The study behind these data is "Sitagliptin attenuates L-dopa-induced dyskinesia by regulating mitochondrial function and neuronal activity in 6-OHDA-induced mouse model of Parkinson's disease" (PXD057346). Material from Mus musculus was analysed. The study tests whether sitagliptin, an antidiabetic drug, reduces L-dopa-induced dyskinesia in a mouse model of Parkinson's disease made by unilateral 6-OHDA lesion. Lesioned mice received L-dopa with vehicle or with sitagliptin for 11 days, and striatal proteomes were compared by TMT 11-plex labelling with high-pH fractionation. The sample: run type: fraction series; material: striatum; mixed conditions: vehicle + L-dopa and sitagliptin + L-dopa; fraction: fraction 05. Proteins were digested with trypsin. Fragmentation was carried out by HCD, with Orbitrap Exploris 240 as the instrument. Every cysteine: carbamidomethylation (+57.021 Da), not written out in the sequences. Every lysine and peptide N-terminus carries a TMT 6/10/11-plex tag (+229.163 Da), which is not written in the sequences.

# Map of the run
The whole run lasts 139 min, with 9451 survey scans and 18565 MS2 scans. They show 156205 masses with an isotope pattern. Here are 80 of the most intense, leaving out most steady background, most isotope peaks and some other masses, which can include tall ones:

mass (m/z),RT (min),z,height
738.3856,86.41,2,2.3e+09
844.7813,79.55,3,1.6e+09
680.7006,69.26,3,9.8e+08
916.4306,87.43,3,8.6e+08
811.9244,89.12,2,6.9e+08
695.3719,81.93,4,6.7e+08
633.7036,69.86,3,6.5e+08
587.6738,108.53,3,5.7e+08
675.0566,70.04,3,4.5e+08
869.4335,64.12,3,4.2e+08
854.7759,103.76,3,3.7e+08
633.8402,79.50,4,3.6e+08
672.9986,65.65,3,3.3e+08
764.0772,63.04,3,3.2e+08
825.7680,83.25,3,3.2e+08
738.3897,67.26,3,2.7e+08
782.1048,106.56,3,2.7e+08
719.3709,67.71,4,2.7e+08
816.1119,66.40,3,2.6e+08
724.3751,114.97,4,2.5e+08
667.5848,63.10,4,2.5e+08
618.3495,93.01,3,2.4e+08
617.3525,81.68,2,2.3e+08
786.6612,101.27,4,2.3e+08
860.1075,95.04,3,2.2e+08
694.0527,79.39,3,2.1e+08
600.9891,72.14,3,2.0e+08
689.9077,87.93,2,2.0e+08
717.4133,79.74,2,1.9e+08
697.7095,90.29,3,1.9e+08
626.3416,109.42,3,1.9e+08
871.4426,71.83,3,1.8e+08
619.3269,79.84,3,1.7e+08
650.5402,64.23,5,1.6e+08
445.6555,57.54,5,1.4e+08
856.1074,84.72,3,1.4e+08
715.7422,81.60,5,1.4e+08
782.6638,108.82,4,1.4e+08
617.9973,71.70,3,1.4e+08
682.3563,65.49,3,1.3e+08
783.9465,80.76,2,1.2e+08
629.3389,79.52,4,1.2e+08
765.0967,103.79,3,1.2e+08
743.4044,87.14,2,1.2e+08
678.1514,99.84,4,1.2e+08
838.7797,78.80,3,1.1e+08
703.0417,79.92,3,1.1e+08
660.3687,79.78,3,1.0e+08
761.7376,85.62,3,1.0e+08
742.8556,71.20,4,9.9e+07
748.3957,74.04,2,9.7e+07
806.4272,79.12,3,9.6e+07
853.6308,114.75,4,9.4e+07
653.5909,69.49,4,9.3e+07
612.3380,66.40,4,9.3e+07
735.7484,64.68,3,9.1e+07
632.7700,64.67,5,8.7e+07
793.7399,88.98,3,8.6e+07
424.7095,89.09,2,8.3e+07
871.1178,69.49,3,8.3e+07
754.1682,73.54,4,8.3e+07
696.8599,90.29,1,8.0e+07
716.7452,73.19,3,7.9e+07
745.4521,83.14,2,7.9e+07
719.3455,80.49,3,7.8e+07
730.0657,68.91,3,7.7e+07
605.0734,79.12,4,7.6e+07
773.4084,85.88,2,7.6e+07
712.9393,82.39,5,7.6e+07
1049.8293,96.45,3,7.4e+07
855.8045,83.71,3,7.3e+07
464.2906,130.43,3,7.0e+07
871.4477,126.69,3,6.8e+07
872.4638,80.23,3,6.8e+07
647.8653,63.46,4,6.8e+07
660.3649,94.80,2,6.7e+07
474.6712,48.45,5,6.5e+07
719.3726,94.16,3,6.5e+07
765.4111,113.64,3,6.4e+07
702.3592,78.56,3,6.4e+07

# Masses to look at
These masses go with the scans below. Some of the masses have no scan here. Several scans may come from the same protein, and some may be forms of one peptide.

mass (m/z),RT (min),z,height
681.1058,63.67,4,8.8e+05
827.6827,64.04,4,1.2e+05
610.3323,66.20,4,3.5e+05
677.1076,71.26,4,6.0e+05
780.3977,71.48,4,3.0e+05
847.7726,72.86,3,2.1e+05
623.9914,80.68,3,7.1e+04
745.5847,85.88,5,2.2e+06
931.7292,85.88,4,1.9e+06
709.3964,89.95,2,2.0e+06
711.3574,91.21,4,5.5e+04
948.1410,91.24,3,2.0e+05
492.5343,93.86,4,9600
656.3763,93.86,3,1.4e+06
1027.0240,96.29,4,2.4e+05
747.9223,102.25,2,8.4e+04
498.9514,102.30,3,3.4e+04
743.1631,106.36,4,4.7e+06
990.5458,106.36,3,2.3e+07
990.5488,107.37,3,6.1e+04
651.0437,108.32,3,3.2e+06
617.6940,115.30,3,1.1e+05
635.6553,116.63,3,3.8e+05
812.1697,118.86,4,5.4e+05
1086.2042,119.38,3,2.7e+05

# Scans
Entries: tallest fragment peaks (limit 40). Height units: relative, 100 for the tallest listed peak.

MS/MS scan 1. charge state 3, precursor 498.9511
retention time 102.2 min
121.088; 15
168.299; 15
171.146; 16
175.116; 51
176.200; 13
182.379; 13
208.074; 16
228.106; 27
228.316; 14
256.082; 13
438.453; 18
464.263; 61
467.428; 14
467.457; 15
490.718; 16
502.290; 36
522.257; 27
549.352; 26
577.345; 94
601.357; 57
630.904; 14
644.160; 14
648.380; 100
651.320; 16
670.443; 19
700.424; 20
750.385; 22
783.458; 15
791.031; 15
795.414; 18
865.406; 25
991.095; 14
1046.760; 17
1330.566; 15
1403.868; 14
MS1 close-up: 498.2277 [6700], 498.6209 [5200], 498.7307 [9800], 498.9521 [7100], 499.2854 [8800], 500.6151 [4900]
Assignment: SFLAM(+15.99)VVDIVR
Match confidence: confident
Source protein: Pyridoxal kinase (Pdxk, Q8K183)
Identified fragments: y1 = 175.116; b2 = 464.263; y4 = 502.290; a3 = 549.352; b3 = 577.345; y5 = 601.357; b4 = 648.380; y6 = 700.424; y7-CH4SO = 783.458; b5 = 795.414

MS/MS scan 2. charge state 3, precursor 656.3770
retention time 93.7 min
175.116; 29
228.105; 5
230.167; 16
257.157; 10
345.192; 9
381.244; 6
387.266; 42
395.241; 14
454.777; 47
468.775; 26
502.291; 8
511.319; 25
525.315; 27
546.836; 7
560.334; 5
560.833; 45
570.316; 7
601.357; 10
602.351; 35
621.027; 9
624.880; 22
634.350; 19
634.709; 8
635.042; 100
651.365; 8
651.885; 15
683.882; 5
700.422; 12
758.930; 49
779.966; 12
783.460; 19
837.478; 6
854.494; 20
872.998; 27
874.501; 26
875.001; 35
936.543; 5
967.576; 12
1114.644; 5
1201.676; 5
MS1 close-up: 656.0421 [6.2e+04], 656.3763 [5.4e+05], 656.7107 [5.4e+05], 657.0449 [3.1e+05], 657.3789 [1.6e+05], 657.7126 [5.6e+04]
Against scan 1, this peptide measures about 472.28 Da heavier. The peaks in common include scan 1's y1, y4, y5 and y6. Moved by the same mass: scan 1's b2 to 936.543 (b4 here).
Assignment: DKSFLAM(+15.99)VVDIVR
Match confidence: confident
Source protein: Pyridoxal kinase (Pdxk, Q8K183)
Identified fragments: y1 = 175.116; cleaved tag = 230.167; y2-NH3 = 257.157; b1 = 345.192; y3 = 387.266; b3++ = 395.241; b4++ = 468.775; y4 = 502.291; b5++ = 525.315; b6++ = 560.833; y5 = 601.357; b7++ = 634.350; parent-CH4SO+++ = 635.042; b8++ = 683.882; y6 = 700.422; y7-CH4SO = 783.460; y8-CH4SO = 854.494; b4 = 936.543; y9-CH4SO = 967.576; y10-CH4SO = 1114.644; y11-CH4SO = 1201.676

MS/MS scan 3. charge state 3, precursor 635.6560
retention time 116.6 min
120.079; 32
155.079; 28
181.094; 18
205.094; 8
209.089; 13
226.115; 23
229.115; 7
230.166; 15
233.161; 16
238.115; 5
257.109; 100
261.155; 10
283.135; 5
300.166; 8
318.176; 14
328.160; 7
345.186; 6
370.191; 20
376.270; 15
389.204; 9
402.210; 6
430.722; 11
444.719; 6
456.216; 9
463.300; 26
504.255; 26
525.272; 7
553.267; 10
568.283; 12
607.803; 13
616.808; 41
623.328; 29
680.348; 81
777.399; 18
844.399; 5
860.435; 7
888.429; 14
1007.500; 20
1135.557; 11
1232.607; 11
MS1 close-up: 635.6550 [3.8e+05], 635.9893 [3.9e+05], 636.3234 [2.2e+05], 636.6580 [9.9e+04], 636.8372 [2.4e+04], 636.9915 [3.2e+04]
Assignment: no confident match

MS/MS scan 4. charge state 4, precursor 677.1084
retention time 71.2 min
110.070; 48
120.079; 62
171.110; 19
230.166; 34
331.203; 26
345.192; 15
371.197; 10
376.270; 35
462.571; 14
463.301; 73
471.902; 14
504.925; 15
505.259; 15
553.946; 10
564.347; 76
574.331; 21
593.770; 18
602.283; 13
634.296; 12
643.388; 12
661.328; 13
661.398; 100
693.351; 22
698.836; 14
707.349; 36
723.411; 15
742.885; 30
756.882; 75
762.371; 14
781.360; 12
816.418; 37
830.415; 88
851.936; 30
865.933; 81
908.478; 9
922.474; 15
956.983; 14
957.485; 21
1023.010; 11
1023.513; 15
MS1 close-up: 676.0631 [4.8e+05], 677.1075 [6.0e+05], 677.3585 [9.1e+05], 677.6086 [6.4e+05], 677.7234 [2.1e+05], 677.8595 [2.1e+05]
Assignment: DMASFHERPIVFALSNPTSK
Match confidence: confident
Source protein: NADP-dependent malic enzyme, mitochondrial (Me3, Q8BMF3)
Identified fragments: immonium H = 110.070; immonium F = 120.079; cleaved tag = 230.166; y4++ = 331.203; b1 = 345.192; y1 = 376.270; y2 = 463.301; b10+++ = 471.902; b11+++ = 504.925; b11+++ isotope = 505.259; b12+++ = 553.946; y3 = 564.347; b8-NH3++ = 593.770; b8++ = 602.283; b4 = 634.296; y4-H2O = 643.388; y4 = 661.398; b10-NH3++ = 698.836; b10++ = 707.349; b11++ = 756.882; b5 = 781.360; b12++ = 830.415; b13++ = 865.933; b14++ = 922.474; b15-H2O++ = 956.983; b15-NH3++ = 957.485; b16++ = 1023.010; b16++ isotope = 1023.513

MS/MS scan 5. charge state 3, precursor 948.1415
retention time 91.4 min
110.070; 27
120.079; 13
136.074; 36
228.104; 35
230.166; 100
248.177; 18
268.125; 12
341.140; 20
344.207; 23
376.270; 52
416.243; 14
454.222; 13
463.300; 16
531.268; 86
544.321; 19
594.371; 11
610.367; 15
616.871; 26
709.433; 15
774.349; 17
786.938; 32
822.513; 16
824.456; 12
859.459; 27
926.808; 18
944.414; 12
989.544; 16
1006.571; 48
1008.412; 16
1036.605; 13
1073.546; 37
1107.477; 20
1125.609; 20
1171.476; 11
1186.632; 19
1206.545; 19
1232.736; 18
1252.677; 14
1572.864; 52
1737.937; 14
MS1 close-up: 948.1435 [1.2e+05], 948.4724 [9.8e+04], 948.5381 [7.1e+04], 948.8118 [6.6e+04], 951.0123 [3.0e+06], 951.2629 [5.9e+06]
Assignment: WN(+0.98)GEGSM(+15.99)YVPQDLLPVYRDK
Match confidence: probable
Source protein: Pyridoxal kinase (Pdxk, Q8K183)
Identified fragments: immonium Y = 136.074; cleaved tag = 230.166; PQD internal = 341.140; y1 = 376.270; b1 = 416.243; PQDL internal = 454.222; b2 = 531.268; y8++ = 616.871; b5 = 774.349; y11++ = 786.938; parent-CH4SO+++ = 926.808; b7-CH4SO = 944.414; y6-NH3 = 989.544; y6 = 1006.571; b7 = 1008.412; b8-CH4SO = 1107.477; b8 = 1171.476; b9-CH4SO = 1206.545; y8 = 1232.736; y11 = 1572.864

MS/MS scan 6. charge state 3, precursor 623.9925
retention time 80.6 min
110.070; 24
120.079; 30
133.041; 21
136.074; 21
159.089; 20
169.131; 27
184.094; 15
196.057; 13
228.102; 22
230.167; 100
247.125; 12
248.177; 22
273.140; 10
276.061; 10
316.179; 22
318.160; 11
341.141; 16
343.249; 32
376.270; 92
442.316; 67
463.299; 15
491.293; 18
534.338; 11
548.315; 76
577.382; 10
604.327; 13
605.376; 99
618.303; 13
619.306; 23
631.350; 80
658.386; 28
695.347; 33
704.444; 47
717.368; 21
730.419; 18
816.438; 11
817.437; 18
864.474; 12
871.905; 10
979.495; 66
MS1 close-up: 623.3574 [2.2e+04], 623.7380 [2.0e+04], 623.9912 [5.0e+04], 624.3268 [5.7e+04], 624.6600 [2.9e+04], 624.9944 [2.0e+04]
Assignment: LVYVCDPVM(+15.99)GDK
Match confidence: confident
Source protein: Pyridoxal kinase (Pdxk, Q8K183)
Identified fragments: immonium C(cam) = 133.041; immonium Y = 136.074; cleaved tag = 230.167; CD internal = 276.061; b1 = 343.249; y1 = 376.270; b2 = 442.316; y2 = 491.293; y3 = 548.315; a3 = 577.382; b3 = 605.376; y4-CH4SO = 631.350; y4 = 695.347; b4 = 704.444; y5-CH4SO = 730.419; b5 = 864.474; b6 = 979.495

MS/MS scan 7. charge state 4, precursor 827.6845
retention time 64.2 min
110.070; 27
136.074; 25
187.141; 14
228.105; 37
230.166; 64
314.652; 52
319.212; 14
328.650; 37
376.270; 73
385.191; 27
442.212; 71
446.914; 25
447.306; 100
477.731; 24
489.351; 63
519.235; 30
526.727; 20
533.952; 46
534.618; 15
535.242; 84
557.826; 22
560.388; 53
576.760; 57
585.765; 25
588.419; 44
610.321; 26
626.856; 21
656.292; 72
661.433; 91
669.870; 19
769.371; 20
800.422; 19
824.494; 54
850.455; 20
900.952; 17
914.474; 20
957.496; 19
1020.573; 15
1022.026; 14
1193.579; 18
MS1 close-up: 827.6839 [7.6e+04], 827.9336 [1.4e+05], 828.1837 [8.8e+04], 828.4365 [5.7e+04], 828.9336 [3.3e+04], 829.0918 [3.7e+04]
Assignment: ECHLNADTVSSKLQNN(+0.98)NVYTIAK
Match confidence: unlikely
Could also be: ECHLNADTVSSKLQN(+0.98)NNVYTIAK - unlikely; ECHLNADTVSSKLQNNN(+0.98)VYTIAK - unlikely; ECHLNADTVSSKLQ(+0.98)NNNVYTIAK - unlikely
Source protein: AP-2 complex subunit beta (Ap2b1, Q9DBG3), if the peptide is right
Identified fragments, assuming the first: immonium H = 110.070; immonium Y = 136.074; cleaved tag = 230.166; b3++ = 328.650; y1 = 376.270; b4++ = 385.191; b5++ = 442.212; y2 = 447.306; b6++ = 477.731; b2 = 519.235; b7-NH3++ = 526.727; b7++ = 535.242; y3 = 560.388; b8-H2O++ = 576.760; b8++ = 585.765; b3 = 656.292; y4 = 661.433; b4 = 769.371; y5 = 824.494; b12++ = 900.952; b13++ = 957.496; y7-NH3 = 1020.573

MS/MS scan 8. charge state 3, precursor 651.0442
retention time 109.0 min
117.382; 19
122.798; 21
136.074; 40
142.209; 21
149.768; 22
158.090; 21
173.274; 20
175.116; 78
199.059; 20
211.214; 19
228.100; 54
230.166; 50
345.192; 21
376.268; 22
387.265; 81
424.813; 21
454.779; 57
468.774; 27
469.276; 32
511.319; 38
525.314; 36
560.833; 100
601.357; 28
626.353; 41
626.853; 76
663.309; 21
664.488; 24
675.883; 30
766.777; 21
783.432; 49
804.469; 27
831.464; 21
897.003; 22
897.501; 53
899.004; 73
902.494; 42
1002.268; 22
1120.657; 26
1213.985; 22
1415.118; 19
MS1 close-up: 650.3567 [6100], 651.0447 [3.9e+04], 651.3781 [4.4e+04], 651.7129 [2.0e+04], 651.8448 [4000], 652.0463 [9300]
Compared with scan 2, this peptide measures about 16.00 Da lighter. Recurring here: scan 2's b1, b4++, b5++, b6++, y1, y3 and y5. Shifted by that mass, divided by the ion's charge: scan 2's b7++ to 626.353, b8++ to 675.883.
Assignment: DKSFLAMVVDIVR
Match confidence: confident
Source protein: Pyridoxal kinase (Pdxk, Q8K183)
Identified fragments: y1-NH3 = 158.090; y1 = 175.116; cleaved tag = 230.166; b1 = 345.192; y3 = 387.265; b4++ = 468.774; b4++ isotope = 469.276; b5++ = 525.314; b6++ = 560.833; y5 = 601.357; b7++ = 626.353; b8++ = 675.883; y7 = 831.464; y8 = 902.494; b6 = 1120.657

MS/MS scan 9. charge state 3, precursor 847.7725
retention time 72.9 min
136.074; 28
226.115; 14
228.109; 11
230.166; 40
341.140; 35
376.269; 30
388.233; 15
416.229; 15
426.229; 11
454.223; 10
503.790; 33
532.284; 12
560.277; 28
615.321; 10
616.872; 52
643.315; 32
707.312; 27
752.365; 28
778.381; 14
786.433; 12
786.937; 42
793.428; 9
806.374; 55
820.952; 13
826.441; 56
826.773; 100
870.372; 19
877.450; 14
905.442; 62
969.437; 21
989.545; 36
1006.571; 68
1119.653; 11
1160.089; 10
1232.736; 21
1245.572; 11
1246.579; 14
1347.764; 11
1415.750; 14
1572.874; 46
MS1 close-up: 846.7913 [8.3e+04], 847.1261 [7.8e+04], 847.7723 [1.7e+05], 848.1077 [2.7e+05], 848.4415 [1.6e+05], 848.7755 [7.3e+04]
Against scan 5, the neutral mass is about 301.11 Da lighter. The peaks in common include that scan's y1, y6, y8, y8++, y11 and y11++. Shifted by that mass: that scan's b7 to 707.312 (b5 here), b8 to 870.372 (b6 here).
Assignment: GEGSM(+15.99)YVPQDLLPVYRDK
Match confidence: confident
Source protein: Pyridoxal kinase (Pdxk, Q8K183)
Identified fragments: immonium Y = 136.074; PQ internal = 226.115; cleaved tag = 230.166; PQD internal = 341.140; y1 = 376.269; a2 = 388.233; b2 = 416.229; PQDL internal = 454.223; y6++ = 503.790; a4 = 532.284; b4 = 560.277; y8++ = 616.872; b5-CH4SO = 643.315; b5 = 707.312; y11++ = 786.937; y4-NH3 = 793.428; b6-CH4SO = 806.374; parent-CH4SO+++ = 826.441; parent-CH4SO+++ isotope = 826.773; b6 = 870.372; b7-CH4SO = 905.442; b7 = 969.437; y6-NH3 = 989.545; y6 = 1006.571; y7 = 1119.653; y8 = 1232.736; b10-CH4SO = 1245.572; b10-CH4SO isotope = 1246.579; y9 = 1347.764; y11 = 1572.874

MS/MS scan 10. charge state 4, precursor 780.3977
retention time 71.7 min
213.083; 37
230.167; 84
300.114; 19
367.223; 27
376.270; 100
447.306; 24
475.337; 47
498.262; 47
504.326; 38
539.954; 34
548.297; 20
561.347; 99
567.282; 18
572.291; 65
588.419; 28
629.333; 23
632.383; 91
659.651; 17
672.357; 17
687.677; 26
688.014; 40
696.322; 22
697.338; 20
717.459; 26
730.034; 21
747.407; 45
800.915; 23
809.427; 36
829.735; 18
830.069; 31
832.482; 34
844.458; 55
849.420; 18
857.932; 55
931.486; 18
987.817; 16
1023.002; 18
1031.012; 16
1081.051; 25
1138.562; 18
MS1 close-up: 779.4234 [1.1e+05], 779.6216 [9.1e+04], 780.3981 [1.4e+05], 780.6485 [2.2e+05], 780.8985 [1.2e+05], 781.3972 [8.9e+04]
Assignment: WIRENISEWR(+0.98)NCTIVSPDAGGAK
Match confidence: likely
Could also be: WIRENISEWRN(+0.98)CTIVSPDAGGAK - unlikely
These differ only in where the modification sits.
Source protein: Ribose-phosphate pyrophosphokinase 1 (Prps1, Q9D7G0)
Identified fragments, assuming the first: PD internal = 213.083; cleaved tag = 230.167; SPD internal = 300.114; y1 = 376.270; y2 = 447.306; y3 = 504.326; y4 = 561.347; b11+++ = 572.291; b8++ = 629.333; y5 = 632.383; b15+++ = 730.034; y6 = 747.407; b10++ = 800.915; b18+++ = 829.735; b18+++ isotope = 830.069; y7 = 844.458; b11-NH3++ = 849.420; b11++ = 857.932; y8 = 931.486

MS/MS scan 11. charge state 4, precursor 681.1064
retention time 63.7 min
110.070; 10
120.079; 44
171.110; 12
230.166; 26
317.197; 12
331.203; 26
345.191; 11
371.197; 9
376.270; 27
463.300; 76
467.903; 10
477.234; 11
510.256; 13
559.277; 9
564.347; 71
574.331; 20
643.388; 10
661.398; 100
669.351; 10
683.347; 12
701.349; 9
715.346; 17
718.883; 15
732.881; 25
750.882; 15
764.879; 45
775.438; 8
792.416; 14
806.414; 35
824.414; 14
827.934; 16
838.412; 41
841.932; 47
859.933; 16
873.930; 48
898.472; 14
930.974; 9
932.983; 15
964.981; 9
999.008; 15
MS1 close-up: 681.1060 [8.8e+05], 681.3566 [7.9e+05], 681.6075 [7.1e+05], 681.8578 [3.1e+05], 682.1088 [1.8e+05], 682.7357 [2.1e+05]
Relative to scan 4, the neutral mass is about 15.99 Da heavier. Shared peaks include that scan's b1, y1, y2, y3, y4 and y4++. Moved by the same mass, divided by the ion's charge: scan 4's b10++ to 715.346, b10+++ to 477.234, b11++ to 764.879, b11+++ to 510.256, b12++ to 838.412.
Assignment: DM(+15.99)ASFHERPIVFALSNPTSK
Match confidence: confident
Source protein: NADP-dependent malic enzyme, mitochondrial (Me3, Q8BMF3)
Identified fragments: immonium H = 110.070; immonium F = 120.079; cleaved tag = 230.166; a1 = 317.197; y4++ = 331.203; b1 = 345.191; y1 = 376.270; y2 = 463.300; b10+++ = 477.234; b11+++ = 510.256; b12+++ = 559.277; y3 = 564.347; y4-H2O = 643.388; y4 = 661.398; b10++ = 715.346; b11++ = 764.879; y5 = 775.438; b12++ = 838.412; b13++ = 873.930; b15-H2O++ = 964.981

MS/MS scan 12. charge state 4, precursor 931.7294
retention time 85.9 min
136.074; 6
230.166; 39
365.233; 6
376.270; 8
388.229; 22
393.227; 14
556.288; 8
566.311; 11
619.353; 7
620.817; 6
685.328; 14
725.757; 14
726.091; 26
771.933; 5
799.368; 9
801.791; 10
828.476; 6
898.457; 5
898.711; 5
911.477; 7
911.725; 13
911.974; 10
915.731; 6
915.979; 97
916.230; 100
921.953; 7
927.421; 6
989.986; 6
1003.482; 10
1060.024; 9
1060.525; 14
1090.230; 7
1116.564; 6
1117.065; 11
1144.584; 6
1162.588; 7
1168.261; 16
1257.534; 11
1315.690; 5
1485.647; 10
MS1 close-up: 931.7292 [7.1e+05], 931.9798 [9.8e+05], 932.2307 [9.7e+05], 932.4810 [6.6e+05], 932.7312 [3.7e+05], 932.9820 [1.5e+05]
Assignment: YYENQQSDLDKYIILM(+15.99)TLQDRNEK
Match confidence: confident
Source protein: NADP-dependent malic enzyme, mitochondrial (Me3, Q8BMF3)
Identified fragments: immonium Y = 136.074; cleaved tag = 230.166; a1 = 365.233; y1 = 376.270; y4++ = 388.229; b1 = 393.227; b2 = 556.288; y7++ = 566.311; y3 = 619.353; b3 = 685.328; b4 = 799.368; parent-CH4SO++++ = 915.731; b11++ = 921.953; b5 = 927.421; b12++ = 1003.482; b13++ = 1060.024; b13++ isotope = 1060.525; b14++ = 1116.564; b14++ isotope = 1117.065; b8 = 1257.534; y9-CH4SO = 1315.690; b10 = 1485.647

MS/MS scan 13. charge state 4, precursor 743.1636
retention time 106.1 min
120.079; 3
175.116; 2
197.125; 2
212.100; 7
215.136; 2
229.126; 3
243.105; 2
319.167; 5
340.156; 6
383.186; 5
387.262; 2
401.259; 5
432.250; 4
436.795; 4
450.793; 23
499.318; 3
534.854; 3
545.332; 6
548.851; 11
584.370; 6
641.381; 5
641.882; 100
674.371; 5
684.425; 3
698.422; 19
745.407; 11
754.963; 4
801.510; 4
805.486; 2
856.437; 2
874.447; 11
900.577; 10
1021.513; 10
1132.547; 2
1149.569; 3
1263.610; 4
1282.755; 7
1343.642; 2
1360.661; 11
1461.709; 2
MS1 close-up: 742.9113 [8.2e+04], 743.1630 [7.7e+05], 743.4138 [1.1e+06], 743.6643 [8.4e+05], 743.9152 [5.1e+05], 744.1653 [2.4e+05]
Assignment: DKVVPVADIITPNQFEAELLSGR
Match confidence: confident
Source protein: Pyridoxal kinase (Pdxk, Q8K183)
Identified fragments: immonium F = 120.079; y1 = 175.116; VP internal = 197.125; PN internal = 212.100; IT internal = 215.136; NQ internal = 243.105; y3 = 319.167; PNQ internal = 340.156; PVAD internal = 383.186; b3++ = 401.259; y4 = 432.250; b4++ = 450.793; b5++ = 499.318; y5 = 545.332; b6++ = 548.851; b7++ = 584.370; b8++ = 641.882; y6 = 674.371; b9++ = 698.422; y7 = 745.407; b10++ = 754.963; b3 = 801.510; b11++ = 805.486; y8-H2O = 856.437; y8 = 874.447; b4 = 900.577; y9 = 1021.513; y10-NH3 = 1132.547; y10 = 1149.569; y11 = 1263.610; b8 = 1282.755; y12-NH3 = 1343.642; y12 = 1360.661; y13 = 1461.709

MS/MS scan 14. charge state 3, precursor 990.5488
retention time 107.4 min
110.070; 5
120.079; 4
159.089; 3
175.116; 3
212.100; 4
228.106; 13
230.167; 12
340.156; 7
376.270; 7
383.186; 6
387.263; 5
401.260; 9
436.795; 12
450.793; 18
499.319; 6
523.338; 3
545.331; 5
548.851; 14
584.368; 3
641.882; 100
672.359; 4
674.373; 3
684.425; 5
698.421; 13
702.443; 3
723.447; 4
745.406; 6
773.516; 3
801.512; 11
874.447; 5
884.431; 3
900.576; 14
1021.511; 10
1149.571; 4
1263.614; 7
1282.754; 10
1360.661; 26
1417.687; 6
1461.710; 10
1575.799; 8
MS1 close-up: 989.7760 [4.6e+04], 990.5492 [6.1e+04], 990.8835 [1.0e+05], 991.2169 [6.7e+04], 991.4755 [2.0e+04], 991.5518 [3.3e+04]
The same neutral mass as scan 13, in a different charge state. The peaks in common include that scan's y6, y7, y8, y9, y10, y11, y12 and y13.
Assignment: DKVVPVADIITPNQFEAELLSGR
Match confidence: confident
Source protein: Pyridoxal kinase (Pdxk, Q8K183)
Identified fragments: immonium F = 120.079; y1 = 175.116; PN internal = 212.100; cleaved tag = 230.167; PNQ internal = 340.156; PVAD internal = 383.186; b3++ = 401.260; b4++ = 450.793; b5++ = 499.319; y5 = 545.331; b6++ = 548.851; b7++ = 584.368; b8++ = 641.882; y6 = 674.373; b9++ = 698.421; b2 = 702.443; y7 = 745.406; a3 = 773.516; b3 = 801.512; y8 = 874.447; b4 = 900.576; y9 = 1021.511; y10 = 1149.571; y11 = 1263.614; b8 = 1282.754; y12 = 1360.661; y13 = 1461.710

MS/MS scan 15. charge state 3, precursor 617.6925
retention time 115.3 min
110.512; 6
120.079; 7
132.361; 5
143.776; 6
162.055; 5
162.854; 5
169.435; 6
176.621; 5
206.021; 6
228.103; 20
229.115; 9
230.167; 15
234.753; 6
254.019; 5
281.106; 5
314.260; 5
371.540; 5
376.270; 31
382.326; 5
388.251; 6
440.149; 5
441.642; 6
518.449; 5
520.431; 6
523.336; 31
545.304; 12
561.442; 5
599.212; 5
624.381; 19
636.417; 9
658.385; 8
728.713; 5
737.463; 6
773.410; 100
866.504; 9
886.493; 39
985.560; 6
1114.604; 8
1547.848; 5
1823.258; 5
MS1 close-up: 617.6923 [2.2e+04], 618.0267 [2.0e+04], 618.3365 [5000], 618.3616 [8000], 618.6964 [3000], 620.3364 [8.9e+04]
Assignment: DVTLDLVELTFK
Match confidence: confident
Source protein: GATOR1 complex protein DEPDC5 (Depdc5, P61460)
Identified fragments: immonium F = 120.079; LD internal = 229.115; cleaved tag = 230.167; y1 = 376.270; y2 = 523.336; b3 = 545.304; y3 = 624.381; b4 = 658.385; y4 = 737.463; b5 = 773.410; y5 = 866.504; b6 = 886.493; b7 = 985.560; b8 = 1114.604

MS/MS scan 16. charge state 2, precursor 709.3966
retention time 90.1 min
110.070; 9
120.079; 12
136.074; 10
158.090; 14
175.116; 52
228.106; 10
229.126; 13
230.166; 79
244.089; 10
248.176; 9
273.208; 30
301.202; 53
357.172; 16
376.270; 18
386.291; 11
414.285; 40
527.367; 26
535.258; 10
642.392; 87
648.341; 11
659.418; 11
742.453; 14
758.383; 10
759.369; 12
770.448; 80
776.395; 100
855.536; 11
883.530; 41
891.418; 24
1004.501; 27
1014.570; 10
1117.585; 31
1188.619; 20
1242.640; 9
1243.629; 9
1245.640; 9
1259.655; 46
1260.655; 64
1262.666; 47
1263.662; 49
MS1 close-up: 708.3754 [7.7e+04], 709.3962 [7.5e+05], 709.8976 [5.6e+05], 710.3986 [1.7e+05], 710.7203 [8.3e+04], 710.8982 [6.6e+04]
Assignment: ALLDQLMGTAR
Match confidence: confident
Source protein: Putative RNA-binding protein Luc7-like 1 (Luc7l, Q9CYI4)
Identified fragments: y1-NH3 = 158.090; y1 = 175.116; y2-NH3 = 229.126; cleaved tag = 230.166; DQ internal = 244.089; a1 = 273.208; b1 = 301.202; LDQ internal = 357.172; a2 = 386.291; b2 = 414.285; b3 = 527.367; y5 = 535.258; b4 = 642.392; y6 = 648.341; a5 = 742.453; y7-H2O = 758.383; y7-NH3 = 759.369; b5 = 770.448; y7 = 776.395; a6 = 855.536; b6 = 883.530; y8 = 891.418; y9 = 1004.501; b7 = 1014.570; y10 = 1117.585

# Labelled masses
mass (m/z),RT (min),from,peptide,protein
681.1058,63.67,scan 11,DM(+15.99)ASFHERPIVFALSNPTSK,Me3
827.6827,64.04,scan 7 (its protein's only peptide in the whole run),ECHLNADTVSSKLQNN(+0.98)NVYTIAK (only a guess),"Ap2b1, if the peptide is right (rests on one peptide)"
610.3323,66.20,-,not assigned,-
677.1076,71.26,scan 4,DMASFHERPIVFALSNPTSK,Me3
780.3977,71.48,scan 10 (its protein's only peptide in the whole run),WIRENISEWR(+0.98)NCTIVSPDAGGAK (site uncertain),Prps1 (rests on one peptide)
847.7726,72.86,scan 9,GEGSM(+15.99)YVPQDLLPVYRDK,Pdxk
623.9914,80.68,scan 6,LVYVCDPVM(+15.99)GDK,Pdxk
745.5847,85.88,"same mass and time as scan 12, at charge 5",YYENQQSDLDKYIILM(+15.99)TLQDRNEK,Me3
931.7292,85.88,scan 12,YYENQQSDLDKYIILM(+15.99)TLQDRNEK,Me3
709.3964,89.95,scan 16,ALLDQLMGTAR,Luc7l
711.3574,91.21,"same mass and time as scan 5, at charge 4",WN(+0.98)GEGSM(+15.99)YVPQDLLPVYRDK,Pdxk
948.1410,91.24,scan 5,WN(+0.98)GEGSM(+15.99)YVPQDLLPVYRDK,Pdxk
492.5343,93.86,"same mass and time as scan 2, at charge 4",DKSFLAM(+15.99)VVDIVR,Pdxk
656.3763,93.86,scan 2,DKSFLAM(+15.99)VVDIVR,Pdxk
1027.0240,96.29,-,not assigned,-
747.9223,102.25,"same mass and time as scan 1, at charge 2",SFLAM(+15.99)VVDIVR,Pdxk
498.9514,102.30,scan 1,SFLAM(+15.99)VVDIVR,Pdxk
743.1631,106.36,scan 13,DKVVPVADIITPNQFEAELLSGR,Pdxk
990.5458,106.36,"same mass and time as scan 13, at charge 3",DKVVPVADIITPNQFEAELLSGR,Pdxk
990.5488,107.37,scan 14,DKVVPVADIITPNQFEAELLSGR,Pdxk
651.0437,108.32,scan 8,DKSFLAMVVDIVR,Pdxk
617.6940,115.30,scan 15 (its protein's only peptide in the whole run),DVTLDLVELTFK,Depdc5 (rests on one peptide)
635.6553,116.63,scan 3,not assigned,-
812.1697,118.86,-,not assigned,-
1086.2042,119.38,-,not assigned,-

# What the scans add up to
- Scans 1, 2, 5, 6, 8, 9, 13 and 14: 6 peptides of Pyridoxal kinase (Pdxk, Q8K183). These scans cover residues 87-99 and 108-160 of its 312 residues.
- Scans 4, 11 and 12: 2 peptides of NADP-dependent malic enzyme, mitochondrial (Me3, Q8BMF3). These scans cover residues 96-119 and 428-447 of its 604 residues.